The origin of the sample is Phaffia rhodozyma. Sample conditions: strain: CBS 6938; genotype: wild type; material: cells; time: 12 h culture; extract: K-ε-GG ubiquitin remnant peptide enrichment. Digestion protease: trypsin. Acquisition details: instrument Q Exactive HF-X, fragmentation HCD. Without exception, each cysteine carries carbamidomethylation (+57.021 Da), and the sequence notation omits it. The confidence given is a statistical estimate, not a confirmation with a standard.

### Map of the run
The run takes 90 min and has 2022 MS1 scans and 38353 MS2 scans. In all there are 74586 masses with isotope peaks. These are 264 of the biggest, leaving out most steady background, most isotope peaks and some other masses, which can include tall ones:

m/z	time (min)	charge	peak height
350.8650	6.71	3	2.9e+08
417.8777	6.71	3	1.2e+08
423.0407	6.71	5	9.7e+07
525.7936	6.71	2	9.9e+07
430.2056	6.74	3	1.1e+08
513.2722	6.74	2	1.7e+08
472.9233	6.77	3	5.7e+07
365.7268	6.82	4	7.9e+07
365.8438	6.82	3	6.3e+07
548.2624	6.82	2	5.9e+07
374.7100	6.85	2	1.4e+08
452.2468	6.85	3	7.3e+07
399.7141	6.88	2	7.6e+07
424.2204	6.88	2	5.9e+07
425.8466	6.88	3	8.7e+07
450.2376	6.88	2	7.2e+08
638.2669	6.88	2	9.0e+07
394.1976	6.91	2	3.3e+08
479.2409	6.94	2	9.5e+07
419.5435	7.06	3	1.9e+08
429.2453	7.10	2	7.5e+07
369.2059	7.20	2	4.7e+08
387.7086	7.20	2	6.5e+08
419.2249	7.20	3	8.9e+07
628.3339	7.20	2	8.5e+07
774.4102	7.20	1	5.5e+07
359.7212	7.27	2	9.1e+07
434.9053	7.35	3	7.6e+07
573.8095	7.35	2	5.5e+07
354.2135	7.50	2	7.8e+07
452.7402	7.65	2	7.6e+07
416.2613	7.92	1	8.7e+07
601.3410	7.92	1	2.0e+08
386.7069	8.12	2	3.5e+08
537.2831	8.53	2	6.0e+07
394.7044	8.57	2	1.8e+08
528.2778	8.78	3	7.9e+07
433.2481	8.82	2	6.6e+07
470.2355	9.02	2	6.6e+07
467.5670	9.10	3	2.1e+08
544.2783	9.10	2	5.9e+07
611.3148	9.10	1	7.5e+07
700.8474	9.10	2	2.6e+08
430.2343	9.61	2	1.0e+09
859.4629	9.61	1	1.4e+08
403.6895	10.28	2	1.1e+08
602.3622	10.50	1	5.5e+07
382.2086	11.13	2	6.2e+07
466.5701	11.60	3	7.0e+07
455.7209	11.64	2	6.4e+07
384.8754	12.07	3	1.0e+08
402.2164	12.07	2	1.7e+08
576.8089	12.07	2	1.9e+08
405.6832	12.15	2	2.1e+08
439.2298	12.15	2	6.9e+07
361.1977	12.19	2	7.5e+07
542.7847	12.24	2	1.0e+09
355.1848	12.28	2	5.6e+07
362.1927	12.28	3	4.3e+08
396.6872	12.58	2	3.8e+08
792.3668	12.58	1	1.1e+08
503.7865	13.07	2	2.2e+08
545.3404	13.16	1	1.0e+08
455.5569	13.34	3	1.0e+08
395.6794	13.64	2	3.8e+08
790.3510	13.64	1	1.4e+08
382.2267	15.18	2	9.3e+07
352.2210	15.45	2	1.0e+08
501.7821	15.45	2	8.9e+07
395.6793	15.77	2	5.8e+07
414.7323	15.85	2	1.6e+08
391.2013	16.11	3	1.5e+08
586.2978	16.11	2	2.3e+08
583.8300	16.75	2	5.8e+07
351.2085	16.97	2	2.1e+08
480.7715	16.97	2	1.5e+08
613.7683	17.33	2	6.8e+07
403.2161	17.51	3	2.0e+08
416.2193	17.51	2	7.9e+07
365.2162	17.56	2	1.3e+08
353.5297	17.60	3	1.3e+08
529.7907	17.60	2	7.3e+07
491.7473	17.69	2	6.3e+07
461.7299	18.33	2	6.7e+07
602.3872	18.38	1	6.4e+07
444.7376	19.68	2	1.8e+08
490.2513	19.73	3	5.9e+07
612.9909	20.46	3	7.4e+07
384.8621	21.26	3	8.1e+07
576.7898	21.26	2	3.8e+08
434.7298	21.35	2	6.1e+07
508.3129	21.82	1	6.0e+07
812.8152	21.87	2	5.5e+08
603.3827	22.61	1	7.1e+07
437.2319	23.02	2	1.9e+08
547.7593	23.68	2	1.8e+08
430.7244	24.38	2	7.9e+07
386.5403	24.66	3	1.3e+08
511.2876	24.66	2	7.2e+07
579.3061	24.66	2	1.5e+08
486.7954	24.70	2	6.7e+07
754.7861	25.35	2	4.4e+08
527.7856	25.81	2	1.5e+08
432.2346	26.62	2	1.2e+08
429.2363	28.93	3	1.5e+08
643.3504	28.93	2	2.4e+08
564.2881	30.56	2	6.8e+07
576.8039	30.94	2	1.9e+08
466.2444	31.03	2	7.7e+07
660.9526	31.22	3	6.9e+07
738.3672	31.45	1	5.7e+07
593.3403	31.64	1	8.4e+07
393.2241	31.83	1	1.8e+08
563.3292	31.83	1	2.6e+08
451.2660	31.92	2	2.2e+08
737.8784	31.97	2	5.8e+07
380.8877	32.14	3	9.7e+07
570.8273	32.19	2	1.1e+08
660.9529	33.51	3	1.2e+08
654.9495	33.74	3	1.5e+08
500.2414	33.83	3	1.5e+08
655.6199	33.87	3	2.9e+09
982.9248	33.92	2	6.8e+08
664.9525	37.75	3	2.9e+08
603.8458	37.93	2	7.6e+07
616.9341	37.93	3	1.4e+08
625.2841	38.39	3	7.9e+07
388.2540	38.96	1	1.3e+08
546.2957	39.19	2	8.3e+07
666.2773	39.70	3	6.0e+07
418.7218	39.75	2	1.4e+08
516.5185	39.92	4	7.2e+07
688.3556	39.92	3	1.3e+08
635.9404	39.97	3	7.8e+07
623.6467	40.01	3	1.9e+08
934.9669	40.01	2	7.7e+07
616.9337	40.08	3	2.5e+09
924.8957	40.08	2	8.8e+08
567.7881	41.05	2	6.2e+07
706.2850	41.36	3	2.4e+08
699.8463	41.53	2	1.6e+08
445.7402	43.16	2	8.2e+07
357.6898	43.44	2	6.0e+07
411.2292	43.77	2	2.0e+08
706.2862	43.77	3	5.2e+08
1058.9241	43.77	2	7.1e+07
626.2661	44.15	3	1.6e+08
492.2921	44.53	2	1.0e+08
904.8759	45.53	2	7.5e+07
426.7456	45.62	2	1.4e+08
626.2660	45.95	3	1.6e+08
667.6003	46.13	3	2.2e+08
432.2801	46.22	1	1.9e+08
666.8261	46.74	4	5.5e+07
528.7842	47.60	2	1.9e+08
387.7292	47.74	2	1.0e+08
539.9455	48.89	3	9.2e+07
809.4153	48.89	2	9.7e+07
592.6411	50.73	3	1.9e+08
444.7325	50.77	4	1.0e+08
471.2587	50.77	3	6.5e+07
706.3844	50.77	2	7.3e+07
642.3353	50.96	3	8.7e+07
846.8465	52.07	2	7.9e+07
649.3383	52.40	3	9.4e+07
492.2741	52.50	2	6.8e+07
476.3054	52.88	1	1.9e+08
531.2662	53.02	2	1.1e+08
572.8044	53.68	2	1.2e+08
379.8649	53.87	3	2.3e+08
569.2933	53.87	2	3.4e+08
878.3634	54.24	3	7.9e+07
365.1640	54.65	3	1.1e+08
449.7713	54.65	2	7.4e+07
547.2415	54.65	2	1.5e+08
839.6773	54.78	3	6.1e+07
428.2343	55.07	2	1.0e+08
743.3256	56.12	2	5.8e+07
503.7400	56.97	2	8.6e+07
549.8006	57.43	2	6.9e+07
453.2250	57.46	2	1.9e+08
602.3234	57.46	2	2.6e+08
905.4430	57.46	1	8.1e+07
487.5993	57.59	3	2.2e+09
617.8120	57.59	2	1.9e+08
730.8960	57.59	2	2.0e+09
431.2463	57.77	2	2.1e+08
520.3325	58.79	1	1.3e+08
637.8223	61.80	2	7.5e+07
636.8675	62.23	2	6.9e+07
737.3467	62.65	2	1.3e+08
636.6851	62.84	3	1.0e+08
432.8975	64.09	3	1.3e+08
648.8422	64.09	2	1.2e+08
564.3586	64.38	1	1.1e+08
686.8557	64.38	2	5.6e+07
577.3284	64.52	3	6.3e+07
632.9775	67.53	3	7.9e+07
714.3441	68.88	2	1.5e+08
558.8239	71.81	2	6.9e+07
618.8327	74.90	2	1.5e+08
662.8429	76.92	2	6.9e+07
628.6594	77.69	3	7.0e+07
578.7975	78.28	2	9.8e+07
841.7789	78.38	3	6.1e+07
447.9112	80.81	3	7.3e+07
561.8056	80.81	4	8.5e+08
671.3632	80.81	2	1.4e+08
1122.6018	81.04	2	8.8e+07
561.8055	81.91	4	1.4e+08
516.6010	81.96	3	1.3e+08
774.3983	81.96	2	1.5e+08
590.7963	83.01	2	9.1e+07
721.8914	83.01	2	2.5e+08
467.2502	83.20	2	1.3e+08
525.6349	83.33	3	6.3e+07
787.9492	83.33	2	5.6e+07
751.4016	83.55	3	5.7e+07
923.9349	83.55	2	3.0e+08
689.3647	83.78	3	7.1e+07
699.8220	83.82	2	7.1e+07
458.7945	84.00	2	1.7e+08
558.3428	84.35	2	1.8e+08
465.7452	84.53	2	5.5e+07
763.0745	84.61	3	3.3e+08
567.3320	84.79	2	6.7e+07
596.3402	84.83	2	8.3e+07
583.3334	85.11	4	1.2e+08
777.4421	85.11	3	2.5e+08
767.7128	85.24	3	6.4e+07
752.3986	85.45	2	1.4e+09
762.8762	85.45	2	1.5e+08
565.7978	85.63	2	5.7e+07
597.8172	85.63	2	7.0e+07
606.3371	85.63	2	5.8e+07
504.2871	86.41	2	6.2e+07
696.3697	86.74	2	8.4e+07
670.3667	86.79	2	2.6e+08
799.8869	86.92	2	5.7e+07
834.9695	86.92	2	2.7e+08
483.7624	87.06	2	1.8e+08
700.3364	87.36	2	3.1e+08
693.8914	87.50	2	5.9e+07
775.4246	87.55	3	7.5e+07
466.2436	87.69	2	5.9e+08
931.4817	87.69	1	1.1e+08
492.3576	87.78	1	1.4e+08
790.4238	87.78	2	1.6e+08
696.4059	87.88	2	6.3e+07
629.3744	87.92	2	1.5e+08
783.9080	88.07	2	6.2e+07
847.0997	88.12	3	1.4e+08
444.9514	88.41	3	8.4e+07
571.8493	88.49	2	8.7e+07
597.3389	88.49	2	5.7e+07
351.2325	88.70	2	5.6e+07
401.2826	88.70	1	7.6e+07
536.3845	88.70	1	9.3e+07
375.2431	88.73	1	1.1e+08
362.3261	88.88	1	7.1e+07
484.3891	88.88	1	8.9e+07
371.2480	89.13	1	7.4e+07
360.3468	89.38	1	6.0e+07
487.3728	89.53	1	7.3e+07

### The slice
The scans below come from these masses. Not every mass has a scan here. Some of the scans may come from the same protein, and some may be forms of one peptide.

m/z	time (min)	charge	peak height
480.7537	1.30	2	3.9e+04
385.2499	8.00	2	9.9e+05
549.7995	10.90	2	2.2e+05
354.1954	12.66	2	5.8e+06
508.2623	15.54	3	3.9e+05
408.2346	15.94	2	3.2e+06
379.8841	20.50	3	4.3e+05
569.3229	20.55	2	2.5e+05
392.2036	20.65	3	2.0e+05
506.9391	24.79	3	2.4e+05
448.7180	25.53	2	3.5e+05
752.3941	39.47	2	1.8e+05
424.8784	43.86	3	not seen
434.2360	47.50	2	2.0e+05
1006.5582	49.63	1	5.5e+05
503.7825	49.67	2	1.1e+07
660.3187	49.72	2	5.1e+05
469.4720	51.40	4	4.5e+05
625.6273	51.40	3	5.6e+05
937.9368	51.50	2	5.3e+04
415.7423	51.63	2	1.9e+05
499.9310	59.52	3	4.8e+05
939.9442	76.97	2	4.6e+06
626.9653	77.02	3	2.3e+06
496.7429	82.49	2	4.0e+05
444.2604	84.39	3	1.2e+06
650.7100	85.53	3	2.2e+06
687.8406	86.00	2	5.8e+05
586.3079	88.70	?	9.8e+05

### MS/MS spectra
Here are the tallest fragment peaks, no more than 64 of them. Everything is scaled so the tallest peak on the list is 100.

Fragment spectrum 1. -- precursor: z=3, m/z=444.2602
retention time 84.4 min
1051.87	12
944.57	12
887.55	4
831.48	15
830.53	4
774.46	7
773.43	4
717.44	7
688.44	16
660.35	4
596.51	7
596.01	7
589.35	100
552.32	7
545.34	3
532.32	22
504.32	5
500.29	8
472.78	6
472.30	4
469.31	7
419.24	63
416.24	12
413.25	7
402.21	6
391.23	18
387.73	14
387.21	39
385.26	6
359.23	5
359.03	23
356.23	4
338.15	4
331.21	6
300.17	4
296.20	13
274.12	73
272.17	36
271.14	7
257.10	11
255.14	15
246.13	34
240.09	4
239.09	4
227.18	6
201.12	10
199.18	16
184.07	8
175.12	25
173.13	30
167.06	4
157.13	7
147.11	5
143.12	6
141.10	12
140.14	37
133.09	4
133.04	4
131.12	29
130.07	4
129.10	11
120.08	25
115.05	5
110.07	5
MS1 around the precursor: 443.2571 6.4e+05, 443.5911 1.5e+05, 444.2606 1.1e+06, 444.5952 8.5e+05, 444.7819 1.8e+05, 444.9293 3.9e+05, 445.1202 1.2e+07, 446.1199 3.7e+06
Proposed peptide: LCILK(gg)GIFPR [very strong, 99%]
What each peak is:
m/z 175.12: y_1+
m/z 272.17: y_2+
m/z 419.24: y_3+
m/z 532.32: y_4+
m/z 589.35: y_5+
m/z 831.48: y_6+
m/z 416.24: y_6++
m/z 944.57: y_7+
m/z 472.78: y_7++
m/z 274.12: b_2+
m/z 387.21: b_3+
m/z 500.29: b_4+
m/z 255.14: y_2-NH3+
m/z 402.21: y_3-NH3+
m/z 246.13: a_2+
m/z 472.30: a_4+
m/z 199.18: IL-CO internal
m/z 227.18: IL internal
m/z 300.17: K(gg)G internal
m/z 356.23: LK(gg) internal
m/z 413.25: LK(gg)G internal
m/z 469.31: ILK(gg) internal
m/z 120.08: F immonium
m/z 133.04: C(cam) immonium

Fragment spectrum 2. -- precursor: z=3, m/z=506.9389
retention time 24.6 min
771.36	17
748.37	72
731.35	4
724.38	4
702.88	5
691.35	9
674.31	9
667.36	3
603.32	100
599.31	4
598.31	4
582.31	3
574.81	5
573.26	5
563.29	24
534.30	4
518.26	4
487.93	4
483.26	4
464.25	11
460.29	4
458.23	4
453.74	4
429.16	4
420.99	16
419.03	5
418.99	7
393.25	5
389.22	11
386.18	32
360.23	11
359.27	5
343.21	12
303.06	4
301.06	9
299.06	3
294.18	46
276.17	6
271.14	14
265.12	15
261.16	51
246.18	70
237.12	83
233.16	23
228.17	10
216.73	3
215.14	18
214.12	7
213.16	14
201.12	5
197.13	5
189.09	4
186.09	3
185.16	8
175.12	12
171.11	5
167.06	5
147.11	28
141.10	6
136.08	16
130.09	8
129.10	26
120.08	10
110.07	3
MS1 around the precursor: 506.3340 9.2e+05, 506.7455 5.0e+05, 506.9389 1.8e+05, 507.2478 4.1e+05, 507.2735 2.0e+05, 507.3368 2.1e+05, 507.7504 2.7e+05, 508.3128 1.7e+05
Proposed peptide: AK(gg)GLEESRPVYR [very strong, 98%]
What each peak is:
m/z 175.12: y_1+
m/z 534.30: y_4+
m/z 389.22: y_6++
m/z 453.74: y_7++
m/z 518.26: y_8++
m/z 574.81: y_9++
m/z 603.32: y_10++
m/z 724.38: y_11++
m/z 483.26: y_11+++
m/z 582.31: b_10-H2O++
m/z 343.21: a_3+
m/z 136.08: Y immonium

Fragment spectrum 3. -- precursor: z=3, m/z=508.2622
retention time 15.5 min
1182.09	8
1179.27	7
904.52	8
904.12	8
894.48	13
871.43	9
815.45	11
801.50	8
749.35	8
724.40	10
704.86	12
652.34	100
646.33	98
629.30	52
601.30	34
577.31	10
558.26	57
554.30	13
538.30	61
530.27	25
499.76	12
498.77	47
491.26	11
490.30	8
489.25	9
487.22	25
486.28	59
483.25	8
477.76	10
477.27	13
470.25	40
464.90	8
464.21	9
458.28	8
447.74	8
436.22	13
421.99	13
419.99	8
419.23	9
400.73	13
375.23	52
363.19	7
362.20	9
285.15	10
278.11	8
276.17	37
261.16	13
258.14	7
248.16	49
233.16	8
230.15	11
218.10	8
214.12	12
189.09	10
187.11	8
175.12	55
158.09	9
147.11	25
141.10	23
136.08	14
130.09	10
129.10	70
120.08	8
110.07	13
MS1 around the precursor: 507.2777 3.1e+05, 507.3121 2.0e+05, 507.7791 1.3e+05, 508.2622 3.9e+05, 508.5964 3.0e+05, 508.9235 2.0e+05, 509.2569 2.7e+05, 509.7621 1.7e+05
Proposed peptide: RGESGAAK(gg)NYVTR [very strong, 99%]
What each peak is:
m/z 175.12: y_1+
m/z 276.17: y_2+
m/z 375.23: y_3+
m/z 538.30: y_4+
m/z 652.34: y_5+
m/z 894.48: y_6+
m/z 447.74: y_6++
m/z 487.22: b_5+
m/z 558.26: b_6+
m/z 629.30: b_7+
m/z 871.43: b_8+
m/z 436.22: b_8++
m/z 158.09: y_1-NH3+
m/z 646.33: y_11-H2O++
m/z 530.27: a_6+
m/z 601.30: a_7+
m/z 278.11: NY internal
m/z 136.08: Y immonium

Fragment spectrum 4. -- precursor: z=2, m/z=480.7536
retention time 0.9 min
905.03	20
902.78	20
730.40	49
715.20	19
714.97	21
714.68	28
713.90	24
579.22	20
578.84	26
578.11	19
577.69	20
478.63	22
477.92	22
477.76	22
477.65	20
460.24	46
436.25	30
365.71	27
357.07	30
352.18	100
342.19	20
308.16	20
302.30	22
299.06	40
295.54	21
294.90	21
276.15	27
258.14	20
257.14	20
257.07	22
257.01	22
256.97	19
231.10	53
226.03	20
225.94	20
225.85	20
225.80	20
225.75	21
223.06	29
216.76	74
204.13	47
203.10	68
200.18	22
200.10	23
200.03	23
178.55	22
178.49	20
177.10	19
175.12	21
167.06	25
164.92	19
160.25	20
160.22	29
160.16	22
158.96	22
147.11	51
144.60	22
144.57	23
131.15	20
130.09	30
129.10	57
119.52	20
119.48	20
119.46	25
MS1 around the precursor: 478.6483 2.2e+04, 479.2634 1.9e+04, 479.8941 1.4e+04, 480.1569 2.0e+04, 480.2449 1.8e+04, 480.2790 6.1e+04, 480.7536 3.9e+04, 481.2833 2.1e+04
Proposed peptide: TEAAKPSEK [strong, 95%]
What each peak is:
m/z 147.11: y_1+
m/z 276.15: y_2+
m/z 460.24: y_4+
m/z 730.40: y_7+
m/z 365.71: y_7++
m/z 231.10: b_2+
m/z 129.10: y_1-H2O+
m/z 130.09: y_1-NH3+
m/z 258.14: y_2-H2O+
m/z 203.10: a_2+

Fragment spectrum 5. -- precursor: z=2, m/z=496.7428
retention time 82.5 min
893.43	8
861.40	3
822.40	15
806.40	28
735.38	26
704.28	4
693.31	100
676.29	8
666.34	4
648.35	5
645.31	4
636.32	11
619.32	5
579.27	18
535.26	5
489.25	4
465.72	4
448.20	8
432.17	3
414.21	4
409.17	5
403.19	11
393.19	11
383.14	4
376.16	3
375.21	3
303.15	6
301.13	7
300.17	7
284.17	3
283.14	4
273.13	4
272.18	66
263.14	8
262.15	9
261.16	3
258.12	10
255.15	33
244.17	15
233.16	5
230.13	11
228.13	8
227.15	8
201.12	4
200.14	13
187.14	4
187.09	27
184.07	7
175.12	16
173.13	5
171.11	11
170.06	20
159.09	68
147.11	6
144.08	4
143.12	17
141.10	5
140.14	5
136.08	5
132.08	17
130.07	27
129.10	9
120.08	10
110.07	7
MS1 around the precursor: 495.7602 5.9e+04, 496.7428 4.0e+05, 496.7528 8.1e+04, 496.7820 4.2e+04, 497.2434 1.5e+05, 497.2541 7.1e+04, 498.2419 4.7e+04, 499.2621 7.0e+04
Proposed peptide: WINWMSR [very strong, 99%]
What each peak is:
m/z 175.12: y_1+
m/z 262.15: y_2+
m/z 393.19: y_3+
m/z 579.27: y_4+
m/z 693.31: y_5+
m/z 806.40: y_6+
m/z 300.17: b_2+
m/z 414.21: b_3+
m/z 376.16: y_3-NH3+
m/z 676.29: y_5-NH3+
m/z 272.18: a_2+
m/z 228.13: IN internal
m/z 273.13: NW-CO internal
m/z 301.13: NW internal
m/z 432.17: NWM internal
m/z 159.09: W immonium

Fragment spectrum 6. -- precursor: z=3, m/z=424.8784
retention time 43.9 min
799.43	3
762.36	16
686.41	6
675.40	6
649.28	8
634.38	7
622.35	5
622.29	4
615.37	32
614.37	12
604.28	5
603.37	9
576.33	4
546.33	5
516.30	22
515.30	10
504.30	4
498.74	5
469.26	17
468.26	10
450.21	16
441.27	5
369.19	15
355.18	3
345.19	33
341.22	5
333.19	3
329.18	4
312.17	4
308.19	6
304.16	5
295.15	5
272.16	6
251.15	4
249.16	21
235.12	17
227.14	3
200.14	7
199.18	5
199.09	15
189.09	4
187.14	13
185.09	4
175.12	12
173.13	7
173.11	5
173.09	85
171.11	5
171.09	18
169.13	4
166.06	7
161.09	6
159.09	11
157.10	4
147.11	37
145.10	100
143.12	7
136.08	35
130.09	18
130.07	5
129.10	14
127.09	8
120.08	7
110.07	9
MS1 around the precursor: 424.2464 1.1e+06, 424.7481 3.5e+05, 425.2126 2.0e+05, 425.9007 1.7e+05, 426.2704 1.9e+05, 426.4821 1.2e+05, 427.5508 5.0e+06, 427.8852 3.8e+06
Proposed peptide: YLPHLTDEER [very strong, 99%]
What each peak is:
m/z 175.12: y_1+
m/z 304.16: y_2+
m/z 649.28: y_5+
m/z 762.36: y_6+
m/z 450.21: y_7++
m/z 498.74: y_8++
m/z 249.16: a_2+
m/z 110.07: H immonium
m/z 136.08: Y immonium

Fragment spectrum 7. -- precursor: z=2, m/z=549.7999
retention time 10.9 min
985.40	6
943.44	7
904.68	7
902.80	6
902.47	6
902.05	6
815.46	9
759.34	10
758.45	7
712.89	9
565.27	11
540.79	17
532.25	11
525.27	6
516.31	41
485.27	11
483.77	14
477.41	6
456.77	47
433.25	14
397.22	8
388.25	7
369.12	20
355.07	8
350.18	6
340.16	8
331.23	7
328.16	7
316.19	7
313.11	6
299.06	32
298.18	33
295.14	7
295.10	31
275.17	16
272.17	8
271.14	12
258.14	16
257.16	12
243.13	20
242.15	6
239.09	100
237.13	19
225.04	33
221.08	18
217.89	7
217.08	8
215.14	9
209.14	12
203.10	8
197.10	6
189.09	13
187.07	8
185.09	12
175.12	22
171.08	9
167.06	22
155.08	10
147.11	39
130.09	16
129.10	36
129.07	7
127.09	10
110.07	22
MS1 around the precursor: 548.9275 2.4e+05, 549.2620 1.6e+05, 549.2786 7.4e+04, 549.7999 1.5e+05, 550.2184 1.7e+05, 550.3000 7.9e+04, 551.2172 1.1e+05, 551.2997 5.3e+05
Proposed peptide: EGPGK(gg)GAIQK [very strong, 99%]
What each peak is:
m/z 147.11: y_1+
m/z 275.17: y_2+
m/z 388.25: y_3+
m/z 516.31: y_5+
m/z 758.45: y_6+
m/z 815.46: y_7+
m/z 456.77: y_8++
m/z 485.27: y_9++
m/z 187.07: b_2+
m/z 129.10: y_1-H2O+
m/z 130.09: y_1-NH3+
m/z 257.16: y_2-H2O+
m/z 258.14: y_2-NH3+
m/z 565.27: b_5-H2O+
m/z 540.79: prec-H2O++
m/z 242.15: GAI internal
m/z 397.22: PGK(gg) internal
m/z 525.27: PGK(gg)GA internal

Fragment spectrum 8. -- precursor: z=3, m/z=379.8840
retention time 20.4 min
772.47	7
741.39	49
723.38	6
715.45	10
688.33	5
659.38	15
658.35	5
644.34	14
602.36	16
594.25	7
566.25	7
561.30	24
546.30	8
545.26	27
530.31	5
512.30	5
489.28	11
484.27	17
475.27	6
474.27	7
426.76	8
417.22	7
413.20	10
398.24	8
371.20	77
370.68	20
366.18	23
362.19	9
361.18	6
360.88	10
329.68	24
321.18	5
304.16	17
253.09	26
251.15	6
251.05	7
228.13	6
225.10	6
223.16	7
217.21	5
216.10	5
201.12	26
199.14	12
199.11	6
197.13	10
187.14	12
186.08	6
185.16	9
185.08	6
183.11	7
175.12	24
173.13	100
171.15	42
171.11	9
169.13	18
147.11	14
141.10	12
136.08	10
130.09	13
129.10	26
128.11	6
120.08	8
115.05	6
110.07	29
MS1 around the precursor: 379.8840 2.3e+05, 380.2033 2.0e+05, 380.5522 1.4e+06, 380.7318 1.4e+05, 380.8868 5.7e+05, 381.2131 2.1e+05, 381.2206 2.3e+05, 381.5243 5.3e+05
Proposed peptide: LDHILK(gg)ER [very strong, 99%]
What each peak is:
m/z 175.12: y_1+
m/z 304.16: y_2+
m/z 546.30: y_3+
m/z 659.38: y_4+
m/z 772.47: y_5+
m/z 366.18: b_3+
m/z 201.12: a_2+
m/z 110.07: H immonium

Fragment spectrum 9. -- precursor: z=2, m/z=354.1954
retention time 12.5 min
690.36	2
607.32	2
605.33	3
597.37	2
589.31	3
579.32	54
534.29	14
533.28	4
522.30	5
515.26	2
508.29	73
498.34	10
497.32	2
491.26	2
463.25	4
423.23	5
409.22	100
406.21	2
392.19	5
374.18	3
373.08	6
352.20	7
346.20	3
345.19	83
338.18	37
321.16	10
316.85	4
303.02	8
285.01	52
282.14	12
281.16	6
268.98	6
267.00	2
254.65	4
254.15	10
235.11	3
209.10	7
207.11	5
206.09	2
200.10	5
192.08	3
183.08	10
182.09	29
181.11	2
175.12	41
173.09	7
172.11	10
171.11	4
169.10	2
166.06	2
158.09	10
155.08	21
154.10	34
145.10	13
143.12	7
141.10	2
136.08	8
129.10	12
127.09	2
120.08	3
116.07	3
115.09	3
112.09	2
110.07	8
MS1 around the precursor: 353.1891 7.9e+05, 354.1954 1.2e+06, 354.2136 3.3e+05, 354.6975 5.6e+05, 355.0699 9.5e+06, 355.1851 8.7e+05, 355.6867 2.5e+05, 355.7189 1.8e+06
Proposed peptide: not identified

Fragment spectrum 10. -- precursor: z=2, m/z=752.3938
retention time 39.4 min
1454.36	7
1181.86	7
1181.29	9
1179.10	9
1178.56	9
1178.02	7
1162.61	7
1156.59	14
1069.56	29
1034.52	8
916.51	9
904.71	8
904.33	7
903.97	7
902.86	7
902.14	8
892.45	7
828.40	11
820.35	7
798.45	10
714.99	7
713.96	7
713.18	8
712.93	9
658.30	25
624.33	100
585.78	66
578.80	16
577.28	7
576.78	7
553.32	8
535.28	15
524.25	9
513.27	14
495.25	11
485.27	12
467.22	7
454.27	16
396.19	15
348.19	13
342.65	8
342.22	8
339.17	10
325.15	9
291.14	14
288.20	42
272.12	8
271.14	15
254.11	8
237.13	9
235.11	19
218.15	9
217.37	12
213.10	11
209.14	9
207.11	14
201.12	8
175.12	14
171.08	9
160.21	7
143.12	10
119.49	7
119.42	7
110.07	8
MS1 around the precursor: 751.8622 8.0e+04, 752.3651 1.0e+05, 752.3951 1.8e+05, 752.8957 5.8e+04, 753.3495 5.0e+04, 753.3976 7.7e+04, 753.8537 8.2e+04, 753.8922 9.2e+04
Proposed peptide: SFISPSSPETPAKR [moderate, 80%]
What each peak is:
m/z 175.12: y_1+
m/z 798.45: y_7+
m/z 1069.56: y_10+
m/z 535.28: y_10++
m/z 1156.59: y_11+
m/z 578.80: y_11++
m/z 235.11: b_2+
m/z 348.19: b_3+
m/z 207.11: a_2+

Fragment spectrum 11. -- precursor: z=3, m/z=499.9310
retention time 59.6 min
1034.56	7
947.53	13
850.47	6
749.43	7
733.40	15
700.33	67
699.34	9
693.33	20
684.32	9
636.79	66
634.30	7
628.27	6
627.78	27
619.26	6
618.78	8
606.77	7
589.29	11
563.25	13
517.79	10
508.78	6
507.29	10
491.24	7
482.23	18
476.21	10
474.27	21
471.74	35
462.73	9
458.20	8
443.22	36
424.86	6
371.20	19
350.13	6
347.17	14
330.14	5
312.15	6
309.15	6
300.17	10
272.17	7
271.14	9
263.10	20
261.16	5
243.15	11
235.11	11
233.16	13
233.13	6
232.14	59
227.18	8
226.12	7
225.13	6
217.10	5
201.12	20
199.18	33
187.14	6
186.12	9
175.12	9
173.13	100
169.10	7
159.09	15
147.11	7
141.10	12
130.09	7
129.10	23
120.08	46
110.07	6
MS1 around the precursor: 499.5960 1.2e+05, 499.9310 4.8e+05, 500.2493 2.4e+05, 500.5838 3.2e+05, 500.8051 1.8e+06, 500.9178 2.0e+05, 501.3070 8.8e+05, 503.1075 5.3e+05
Proposed peptide: no reliable match

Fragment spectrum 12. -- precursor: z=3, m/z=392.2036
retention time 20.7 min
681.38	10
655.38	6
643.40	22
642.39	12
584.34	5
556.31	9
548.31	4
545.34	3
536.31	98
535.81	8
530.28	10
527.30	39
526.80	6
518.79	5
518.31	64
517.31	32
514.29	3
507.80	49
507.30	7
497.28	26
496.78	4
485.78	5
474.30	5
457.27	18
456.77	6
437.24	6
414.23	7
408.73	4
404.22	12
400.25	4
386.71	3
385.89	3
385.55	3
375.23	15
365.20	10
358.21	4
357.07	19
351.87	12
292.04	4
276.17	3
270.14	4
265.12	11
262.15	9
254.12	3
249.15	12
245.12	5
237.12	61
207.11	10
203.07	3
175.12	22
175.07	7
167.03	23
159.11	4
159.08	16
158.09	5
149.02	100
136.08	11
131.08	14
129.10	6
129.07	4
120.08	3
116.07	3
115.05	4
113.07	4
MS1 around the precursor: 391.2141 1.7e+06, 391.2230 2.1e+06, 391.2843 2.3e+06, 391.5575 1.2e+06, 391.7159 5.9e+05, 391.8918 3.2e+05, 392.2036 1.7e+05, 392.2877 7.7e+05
Proposed peptide: DSVTK(gg)HFAR [strong, 90%]
What each peak is:
m/z 175.12: y_1+
m/z 530.28: y_4+
m/z 386.71: y_5++
m/z 437.24: y_6++
m/z 203.07: b_2+
m/z 158.09: y_1-NH3+
m/z 175.07: a_2+
m/z 120.08: F immonium

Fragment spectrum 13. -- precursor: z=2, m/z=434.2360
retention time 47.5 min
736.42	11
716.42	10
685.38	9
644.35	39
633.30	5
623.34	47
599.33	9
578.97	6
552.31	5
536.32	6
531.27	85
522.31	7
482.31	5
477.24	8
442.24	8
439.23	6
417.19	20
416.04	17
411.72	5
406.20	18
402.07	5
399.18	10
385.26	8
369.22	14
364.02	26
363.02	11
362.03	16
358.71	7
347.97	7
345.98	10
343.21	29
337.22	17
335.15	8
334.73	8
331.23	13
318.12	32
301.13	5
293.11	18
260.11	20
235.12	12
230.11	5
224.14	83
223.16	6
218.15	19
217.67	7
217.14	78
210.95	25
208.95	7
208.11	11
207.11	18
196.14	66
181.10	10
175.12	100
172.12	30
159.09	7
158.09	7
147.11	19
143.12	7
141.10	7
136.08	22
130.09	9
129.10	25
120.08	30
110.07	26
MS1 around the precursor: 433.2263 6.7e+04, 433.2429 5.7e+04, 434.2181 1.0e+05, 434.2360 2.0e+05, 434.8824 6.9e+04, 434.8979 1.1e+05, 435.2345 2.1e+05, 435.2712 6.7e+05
Proposed peptide: MIYEIAK [very strong, 98%]
What each peak is:
m/z 147.11: y_1+
m/z 218.15: y_2+
m/z 331.23: y_3+
m/z 623.34: y_5+
m/z 736.42: y_6+
m/z 129.10: y_1-H2O+
m/z 130.09: y_1-NH3+
m/z 217.14: a_2+
m/z 136.08: Y immonium

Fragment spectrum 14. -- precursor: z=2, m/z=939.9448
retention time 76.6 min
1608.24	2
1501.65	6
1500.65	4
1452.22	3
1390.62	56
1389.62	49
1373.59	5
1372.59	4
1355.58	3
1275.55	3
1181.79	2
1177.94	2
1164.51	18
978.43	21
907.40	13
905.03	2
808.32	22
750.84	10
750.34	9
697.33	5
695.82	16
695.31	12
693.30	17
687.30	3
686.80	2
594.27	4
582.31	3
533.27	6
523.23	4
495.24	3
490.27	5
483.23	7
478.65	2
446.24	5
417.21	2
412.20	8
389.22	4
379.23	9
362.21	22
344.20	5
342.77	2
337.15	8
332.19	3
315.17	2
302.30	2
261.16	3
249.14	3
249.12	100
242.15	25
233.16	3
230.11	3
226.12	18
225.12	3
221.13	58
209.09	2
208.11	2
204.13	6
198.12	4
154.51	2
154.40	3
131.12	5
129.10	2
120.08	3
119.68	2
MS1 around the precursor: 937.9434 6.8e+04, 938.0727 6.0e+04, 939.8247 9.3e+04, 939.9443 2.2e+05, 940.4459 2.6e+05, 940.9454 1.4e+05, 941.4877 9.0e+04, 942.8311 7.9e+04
Proposed peptide: TFIQPQWAVDCSNQGK [very strong, 99%]
What each peak is:
m/z 204.13: y_2+
m/z 332.19: y_3+
m/z 446.24: y_4+
m/z 533.27: y_5+
m/z 693.30: y_6+
m/z 808.32: y_7+
m/z 907.40: y_8+
m/z 978.43: y_9+
m/z 1164.51: y_10+
m/z 1389.62: y_12+
m/z 695.31: y_12++
m/z 249.12: b_2+
m/z 362.21: b_3+
m/z 490.27: b_4+
m/z 129.10: y_1-H2O+
m/z 315.17: y_3-NH3+
m/z 1275.55: y_11-NH3+
m/z 1372.59: y_12-NH3+
m/z 686.80: y_12-NH3++
m/z 1500.65: y_13-NH3+
m/z 750.34: y_13-H2O++
m/z 344.20: b_3-H2O+
m/z 221.13: a_2+
m/z 198.12: QP-CO internal
m/z 226.12: QP internal
m/z 233.16: FI-CO internal
m/z 242.15: IQ internal
m/z 261.16: FI internal
m/z 389.22: FIQ internal
m/z 412.20: PQW internal
m/z 483.23: PQWA internal
m/z 582.31: PQWAV internal
m/z 697.33: PQWAVD internal
m/z 120.08: F immonium
m/z 687.30: y_12-NH3++ M+1
m/z 695.82: y_12++ M+1
m/z 750.84: y_13-H2O++ M+1
m/z 1373.59: y_12-NH3+ M+1
m/z 1390.62: y_12+ M+1
m/z 1501.65: y_13-NH3+ M+1

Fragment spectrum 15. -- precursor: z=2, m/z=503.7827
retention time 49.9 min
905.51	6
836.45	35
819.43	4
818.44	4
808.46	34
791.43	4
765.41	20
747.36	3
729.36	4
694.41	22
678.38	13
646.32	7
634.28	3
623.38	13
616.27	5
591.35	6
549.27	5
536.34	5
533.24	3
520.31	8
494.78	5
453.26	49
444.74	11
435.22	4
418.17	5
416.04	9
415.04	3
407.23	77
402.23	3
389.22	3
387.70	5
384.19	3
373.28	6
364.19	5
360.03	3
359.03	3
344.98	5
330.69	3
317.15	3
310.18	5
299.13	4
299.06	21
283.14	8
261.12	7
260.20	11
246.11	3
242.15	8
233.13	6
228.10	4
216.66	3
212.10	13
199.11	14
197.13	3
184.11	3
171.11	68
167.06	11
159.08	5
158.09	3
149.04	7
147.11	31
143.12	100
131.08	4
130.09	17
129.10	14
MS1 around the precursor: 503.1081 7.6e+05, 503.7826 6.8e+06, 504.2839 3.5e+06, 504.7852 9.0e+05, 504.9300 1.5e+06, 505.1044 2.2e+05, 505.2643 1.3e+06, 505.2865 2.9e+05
Proposed peptide: TPNASYLIK [very strong, 99%]
What each peak is:
m/z 147.11: y_1+
m/z 260.20: y_2+
m/z 373.28: y_3+
m/z 536.34: y_4+
m/z 623.38: y_5+
m/z 694.41: y_6+
m/z 808.46: y_7+
m/z 905.51: y_8+
m/z 453.26: y_8++
m/z 199.11: b_2+
m/z 384.19: b_4+
m/z 634.28: b_6+
m/z 747.36: b_7+
m/z 129.10: y_1-H2O+
m/z 130.09: y_1-NH3+
m/z 791.43: y_7-NH3+
m/z 444.74: y_8-NH3++
m/z 616.27: b_6-H2O+
m/z 729.36: b_7-H2O+
m/z 171.11: a_2+
m/z 494.78: prec-H2O++
m/z 283.14: PNA internal
m/z 364.19: SYL internal
m/z 435.22: ASYL internal
m/z 533.24: PNASY internal
m/z 646.32: PNASYL internal

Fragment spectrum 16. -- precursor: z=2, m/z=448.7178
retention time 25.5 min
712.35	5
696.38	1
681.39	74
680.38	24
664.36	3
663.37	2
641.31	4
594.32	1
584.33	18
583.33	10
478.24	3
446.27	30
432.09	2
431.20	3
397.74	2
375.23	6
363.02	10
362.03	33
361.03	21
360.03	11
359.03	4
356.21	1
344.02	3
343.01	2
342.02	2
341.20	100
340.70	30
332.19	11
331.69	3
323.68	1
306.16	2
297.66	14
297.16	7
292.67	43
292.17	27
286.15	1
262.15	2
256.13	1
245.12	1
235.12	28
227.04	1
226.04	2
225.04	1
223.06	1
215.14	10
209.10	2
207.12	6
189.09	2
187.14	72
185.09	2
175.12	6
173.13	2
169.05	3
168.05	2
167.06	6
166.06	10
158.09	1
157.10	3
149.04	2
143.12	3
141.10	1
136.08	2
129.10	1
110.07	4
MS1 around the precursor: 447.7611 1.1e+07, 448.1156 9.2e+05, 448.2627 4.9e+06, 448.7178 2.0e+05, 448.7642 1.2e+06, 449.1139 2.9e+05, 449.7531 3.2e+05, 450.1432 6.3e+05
Proposed peptide: SPAYMTAR [strong, 90%]
What each peak is:
m/z 175.12: y_1+
m/z 478.24: y_4+
m/z 641.31: y_5+
m/z 712.35: y_6+
m/z 185.09: b_2+
m/z 256.13: b_3+
m/z 158.09: y_1-NH3+
m/z 157.10: a_2+
m/z 136.08: Y immonium

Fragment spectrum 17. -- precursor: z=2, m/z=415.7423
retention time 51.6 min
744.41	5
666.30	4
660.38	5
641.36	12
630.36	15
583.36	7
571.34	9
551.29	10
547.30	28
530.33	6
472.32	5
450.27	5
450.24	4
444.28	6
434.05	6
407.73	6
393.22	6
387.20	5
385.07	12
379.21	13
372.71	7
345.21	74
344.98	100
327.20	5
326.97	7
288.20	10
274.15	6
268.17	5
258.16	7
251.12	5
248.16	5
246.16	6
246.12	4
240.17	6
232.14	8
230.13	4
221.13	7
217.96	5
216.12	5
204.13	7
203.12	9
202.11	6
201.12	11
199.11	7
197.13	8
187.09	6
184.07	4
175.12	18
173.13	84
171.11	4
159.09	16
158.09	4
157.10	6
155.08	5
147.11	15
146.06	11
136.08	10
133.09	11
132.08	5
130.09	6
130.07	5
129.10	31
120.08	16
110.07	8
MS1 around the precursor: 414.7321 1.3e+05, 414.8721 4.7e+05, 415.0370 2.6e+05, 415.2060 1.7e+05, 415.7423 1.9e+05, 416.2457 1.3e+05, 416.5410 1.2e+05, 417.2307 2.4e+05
Proposed peptide: SIWVPTK [moderate, 80%]
What each peak is:
m/z 147.11: y_1+
m/z 248.16: y_2+
m/z 345.21: y_3+
m/z 444.28: y_4+
m/z 630.36: y_5+
m/z 201.12: b_2+
m/z 387.20: b_3+
m/z 129.10: y_1-H2O+
m/z 130.09: y_1-NH3+
m/z 327.20: y_3-H2O+
m/z 173.13: a_2+
m/z 159.09: W immonium

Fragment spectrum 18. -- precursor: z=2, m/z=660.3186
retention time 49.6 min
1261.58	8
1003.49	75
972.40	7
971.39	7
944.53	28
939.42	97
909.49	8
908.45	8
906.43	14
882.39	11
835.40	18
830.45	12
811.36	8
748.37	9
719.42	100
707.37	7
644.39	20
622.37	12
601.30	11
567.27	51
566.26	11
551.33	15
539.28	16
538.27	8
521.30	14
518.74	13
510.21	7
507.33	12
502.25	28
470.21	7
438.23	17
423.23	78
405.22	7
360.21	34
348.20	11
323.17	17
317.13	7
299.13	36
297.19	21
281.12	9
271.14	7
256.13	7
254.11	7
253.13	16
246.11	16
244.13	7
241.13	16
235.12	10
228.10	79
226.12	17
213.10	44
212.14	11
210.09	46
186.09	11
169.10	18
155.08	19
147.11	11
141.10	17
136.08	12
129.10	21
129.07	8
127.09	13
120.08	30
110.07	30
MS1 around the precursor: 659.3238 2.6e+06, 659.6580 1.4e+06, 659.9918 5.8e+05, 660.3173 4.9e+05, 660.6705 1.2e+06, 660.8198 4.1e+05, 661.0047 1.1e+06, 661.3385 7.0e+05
Proposed peptide: GSTAPASFYYQK [very strong, 99%]
What each peak is:
m/z 147.11: y_1+
m/z 438.23: y_3+
m/z 601.30: y_4+
m/z 748.37: y_5+
m/z 835.40: y_6+
m/z 906.43: y_7+
m/z 1003.49: y_8+
m/z 502.25: y_8++
m/z 246.11: b_3+
m/z 882.39: b_9+
m/z 129.10: y_1-H2O+
m/z 228.10: b_3-H2O+
m/z 299.13: b_4-H2O+
m/z 256.13: PAS internal
m/z 566.26: PASFY internal
m/z 120.08: F immonium
m/z 136.08: Y immonium

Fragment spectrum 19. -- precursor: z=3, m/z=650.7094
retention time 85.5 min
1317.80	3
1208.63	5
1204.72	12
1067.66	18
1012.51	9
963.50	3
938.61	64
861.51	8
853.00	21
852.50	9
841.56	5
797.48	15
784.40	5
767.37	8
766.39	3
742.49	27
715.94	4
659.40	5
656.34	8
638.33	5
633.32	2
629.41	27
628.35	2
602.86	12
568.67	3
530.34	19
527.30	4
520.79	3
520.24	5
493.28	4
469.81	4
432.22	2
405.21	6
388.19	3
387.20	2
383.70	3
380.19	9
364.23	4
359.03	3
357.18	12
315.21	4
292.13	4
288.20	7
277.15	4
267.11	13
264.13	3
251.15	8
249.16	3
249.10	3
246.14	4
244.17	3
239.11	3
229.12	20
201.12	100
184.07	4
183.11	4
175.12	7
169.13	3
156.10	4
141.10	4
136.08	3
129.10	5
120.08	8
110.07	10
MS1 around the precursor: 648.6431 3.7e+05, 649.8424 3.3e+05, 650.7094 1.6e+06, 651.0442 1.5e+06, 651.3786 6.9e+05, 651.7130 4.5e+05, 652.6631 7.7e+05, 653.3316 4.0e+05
Proposed peptide: DIQYLLHEPVLVK(gg)LR [very strong, 99%]
What each peak is:
m/z 175.12: y_1+
m/z 288.20: y_2+
m/z 530.34: y_3+
m/z 629.41: y_4+
m/z 315.21: y_4++
m/z 742.49: y_5+
m/z 841.56: y_6+
m/z 938.61: y_7+
m/z 469.81: y_7++
m/z 1067.66: y_8+
m/z 1204.72: y_9+
m/z 602.86: y_9++
m/z 1317.80: y_10+
m/z 659.40: y_10++
m/z 715.94: y_11++
m/z 797.48: y_12++
m/z 861.51: y_13++
m/z 229.12: b_2+
m/z 357.18: b_3+
m/z 520.24: b_4+
m/z 633.32: b_5+
m/z 1012.51: b_8+
m/z 1208.63: b_10+
m/z 852.50: y_13-H2O++
m/z 853.00: y_13-NH3++
m/z 201.12: a_2+
m/z 239.11: HE-CO internal
m/z 249.10: HE-H2O internal
m/z 249.16: YL-CO internal
m/z 251.15: LH internal
m/z 264.13: QY-CO internal
m/z 267.11: HE internal
m/z 277.15: YL internal
m/z 292.13: QY internal
m/z 364.23: LLH internal
m/z 380.19: LHE internal
m/z 405.21: IQY internal
m/z 493.28: LLHE internal
m/z 527.30: YLLH internal
m/z 110.07: H immonium
m/z 136.08: Y immonium

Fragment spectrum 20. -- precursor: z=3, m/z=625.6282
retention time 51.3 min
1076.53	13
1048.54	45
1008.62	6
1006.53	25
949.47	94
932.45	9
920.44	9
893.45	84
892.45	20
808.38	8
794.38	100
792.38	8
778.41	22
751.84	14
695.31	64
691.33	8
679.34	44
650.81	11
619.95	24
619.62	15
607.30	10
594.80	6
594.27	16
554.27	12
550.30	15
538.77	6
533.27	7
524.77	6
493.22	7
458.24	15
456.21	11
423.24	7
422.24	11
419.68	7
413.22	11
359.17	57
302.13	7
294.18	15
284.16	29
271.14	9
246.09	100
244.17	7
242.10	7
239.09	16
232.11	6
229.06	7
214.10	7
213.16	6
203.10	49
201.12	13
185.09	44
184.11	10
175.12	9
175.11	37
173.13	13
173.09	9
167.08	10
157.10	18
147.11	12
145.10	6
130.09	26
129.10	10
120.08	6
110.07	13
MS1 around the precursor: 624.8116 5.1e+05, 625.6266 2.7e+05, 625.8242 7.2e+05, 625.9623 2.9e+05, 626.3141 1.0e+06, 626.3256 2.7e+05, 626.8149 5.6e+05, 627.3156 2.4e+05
Proposed peptide: QMLSDSHGVQTHMTFR [strong, 90%]
What each peak is:
m/z 175.12: y_1+
m/z 423.24: y_3+
m/z 554.27: y_4+
m/z 691.33: y_5+
m/z 792.38: y_6+
m/z 920.44: y_7+
m/z 1076.53: y_9+
m/z 538.77: y_9++
m/z 607.30: y_10++
m/z 650.81: y_11++
m/z 751.84: y_13++
m/z 808.38: y_14++
m/z 242.10: b_2-H2O+
m/z 419.68: b_8-H2O++
m/z 232.11: a_2+
m/z 619.62: prec-H2O+++
m/z 619.95: prec-NH3+++
m/z 110.07: H immonium
m/z 120.08: F immonium
Probably co-isolated: TTVGNVEQQFK, 2+, precursor 625.82. Ions: y_1+ 147.11, b_2+ 203.10, y_2+ 294.18, y_3+ 422.24, y_4+ 550.30, y_5+ 679.34, y_6+ 778.41, y_7+ 892.45, y_8+ 949.47, y_9+ 1048.54

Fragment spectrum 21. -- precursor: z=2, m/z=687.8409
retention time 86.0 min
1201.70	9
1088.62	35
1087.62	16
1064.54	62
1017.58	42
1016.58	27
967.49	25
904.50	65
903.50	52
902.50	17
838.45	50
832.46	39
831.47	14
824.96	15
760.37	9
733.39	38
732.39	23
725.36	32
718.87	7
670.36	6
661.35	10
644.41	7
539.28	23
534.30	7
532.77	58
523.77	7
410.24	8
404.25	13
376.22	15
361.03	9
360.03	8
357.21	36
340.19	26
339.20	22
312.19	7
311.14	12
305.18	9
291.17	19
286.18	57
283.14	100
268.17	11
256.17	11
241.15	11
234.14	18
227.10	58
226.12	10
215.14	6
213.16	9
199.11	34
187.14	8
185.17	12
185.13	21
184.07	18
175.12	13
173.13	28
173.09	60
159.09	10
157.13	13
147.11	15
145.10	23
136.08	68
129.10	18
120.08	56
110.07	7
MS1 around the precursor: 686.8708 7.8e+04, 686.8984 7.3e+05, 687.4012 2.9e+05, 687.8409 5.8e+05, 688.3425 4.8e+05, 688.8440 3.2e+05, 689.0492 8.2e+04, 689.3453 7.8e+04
Proposed peptide: FYPELWYAASK [very strong, 99%]
What each peak is:
m/z 147.11: y_1+
m/z 234.14: y_2+
m/z 305.18: y_3+
m/z 376.22: y_4+
m/z 539.28: y_5+
m/z 725.36: y_6+
m/z 838.45: y_7+
m/z 967.49: y_8+
m/z 1064.54: y_9+
m/z 532.77: y_9++
m/z 311.14: b_2+
m/z 129.10: y_1-H2O+
m/z 523.77: y_9-H2O++
m/z 283.14: a_2+
m/z 340.19: PEL internal
m/z 760.37: PELWYA internal
m/z 120.08: F immonium
m/z 136.08: Y immonium
m/z 159.09: W immonium

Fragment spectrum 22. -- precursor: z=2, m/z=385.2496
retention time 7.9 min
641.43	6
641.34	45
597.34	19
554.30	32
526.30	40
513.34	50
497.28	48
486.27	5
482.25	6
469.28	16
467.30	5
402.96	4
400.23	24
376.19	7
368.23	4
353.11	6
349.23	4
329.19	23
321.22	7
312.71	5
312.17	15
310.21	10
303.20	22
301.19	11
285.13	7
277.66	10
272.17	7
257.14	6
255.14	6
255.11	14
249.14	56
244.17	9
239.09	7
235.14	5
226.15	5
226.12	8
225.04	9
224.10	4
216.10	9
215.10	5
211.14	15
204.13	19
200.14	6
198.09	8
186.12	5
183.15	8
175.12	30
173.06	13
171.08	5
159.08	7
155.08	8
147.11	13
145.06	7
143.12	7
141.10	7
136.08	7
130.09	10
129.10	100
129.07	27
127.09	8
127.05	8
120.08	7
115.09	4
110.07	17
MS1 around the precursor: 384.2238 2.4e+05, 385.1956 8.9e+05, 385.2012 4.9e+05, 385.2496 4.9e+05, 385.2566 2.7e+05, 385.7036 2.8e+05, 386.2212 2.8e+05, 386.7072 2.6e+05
Proposed peptide: GAKPIVGK [very strong, 99%]
What each peak is:
m/z 147.11: y_1+
m/z 204.13: y_2+
m/z 303.20: y_3+
m/z 513.34: y_5+
m/z 641.43: y_6+
m/z 321.22: y_6++
m/z 129.07: b_2+
m/z 467.30: b_5+
m/z 129.10: y_1-H2O+
m/z 130.09: y_1-NH3+
m/z 186.12: y_2-H2O+
m/z 312.71: y_6-NH3++

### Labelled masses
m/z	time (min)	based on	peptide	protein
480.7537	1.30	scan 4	TEAAKPSEK	NOP7
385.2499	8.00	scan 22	GAKPIVGK	Large ribosomal subunit protein uL11m (A0A0F7SLP1)
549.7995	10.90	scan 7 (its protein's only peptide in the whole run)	EGPGK(gg)GAIQK	Charged multivesicular body protein 5 (A0A0F7SE80) (rests on one peptide)
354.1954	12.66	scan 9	unassigned	-
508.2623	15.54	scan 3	RGESGAAK(gg)NYVTR	NOP7
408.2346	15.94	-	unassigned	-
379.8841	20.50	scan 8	LDHILK(gg)ER	NOP7
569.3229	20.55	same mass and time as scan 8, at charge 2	LDHILK(gg)ER	NOP7
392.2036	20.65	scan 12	DSVTK(gg)HFAR	mRNA 3'-end-processing protein RNA14 (A0A0F7SWP6)
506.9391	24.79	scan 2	AK(gg)GLEESRPVYR	NOP7
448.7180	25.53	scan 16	SPAYMTAR	mRNA 3'-end-processing protein RNA14 (A0A0F7SWP6)
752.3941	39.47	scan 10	SFISPSSPETPAKR (uncertain)	dolichyl-P-Glc:Man9GlcNAc2-PP-dolichol alpha-1,3-glucosyltransferase (A0A0F7SGK7), if the peptide is right
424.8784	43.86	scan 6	YLPHLTDEER	Predicted haloacid-halidohydrolase and related hydrolases (A0A0F7SPW7)
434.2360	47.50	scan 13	MIYEIAK	Large ribosomal subunit protein uL11m (A0A0F7SLP1)
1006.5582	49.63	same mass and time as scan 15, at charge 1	TPNASYLIK	Large ribosomal subunit protein uL11m (A0A0F7SLP1)
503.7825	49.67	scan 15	TPNASYLIK	Large ribosomal subunit protein uL11m (A0A0F7SLP1)
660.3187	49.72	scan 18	GSTAPASFYYQK	NOP7
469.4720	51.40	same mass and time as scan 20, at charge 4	QMLSDSHGVQTHMTFR	Predicted haloacid-halidohydrolase and related hydrolases (A0A0F7SPW7)
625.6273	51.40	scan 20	QMLSDSHGVQTHMTFR	Predicted haloacid-halidohydrolase and related hydrolases (A0A0F7SPW7)
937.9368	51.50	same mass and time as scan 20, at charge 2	QMLSDSHGVQTHMTFR	Predicted haloacid-halidohydrolase and related hydrolases (A0A0F7SPW7)
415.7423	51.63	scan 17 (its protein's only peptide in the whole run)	SIWVPTK (uncertain)	Uncharacterized protein (A0A0F7SR12), if the peptide is right (rests on one peptide)
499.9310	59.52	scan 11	unassigned	-
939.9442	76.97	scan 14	TFIQPQWAVDCSNQGK	NOP7
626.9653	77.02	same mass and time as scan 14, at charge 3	TFIQPQWAVDCSNQGK	NOP7
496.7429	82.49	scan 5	WINWMSR	dolichyl-P-Glc:Man9GlcNAc2-PP-dolichol alpha-1,3-glucosyltransferase (A0A0F7SGK7)
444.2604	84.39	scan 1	LCILK(gg)GIFPR	NOP7
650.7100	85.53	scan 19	DIQYLLHEPVLVK(gg)LR	NOP7
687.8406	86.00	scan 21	FYPELWYAASK	mRNA 3'-end-processing protein RNA14 (A0A0F7SWP6)
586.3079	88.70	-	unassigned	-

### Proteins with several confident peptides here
- Scans 1, 2, 3, 4, 8, 14, 18 and 19: 8 peptides of Pescadillo homolog (NOP7, A0A0F7SQM4, Phaffia rhodozyma). These scans cover residues 7-19, 36-45, 56-82, 103-122, 283-291 and 458-473 of its 677 residues.
- Scans 6 and 20: 2 peptides of Predicted haloacid-halidohydrolase and related hydrolases (A0A0F7SPW7, Phaffia rhodozyma). These scans cover residues 43-58 and 60-69 of its 238 residues.
- Scans 12, 16 and 21: 3 peptides of mRNA 3'-end-processing protein RNA14 (A0A0F7SWP6, Phaffia rhodozyma). These scans cover residues 441-448, 524-534 and 809-817 of its 1143 residues.
- Scans 13, 15 and 22: 3 peptides of Large ribosomal subunit protein uL11m (A0A0F7SLP1, Phaffia rhodozyma). These scans cover residues 74-82, 98-105 and 110-116 of its 149 residues.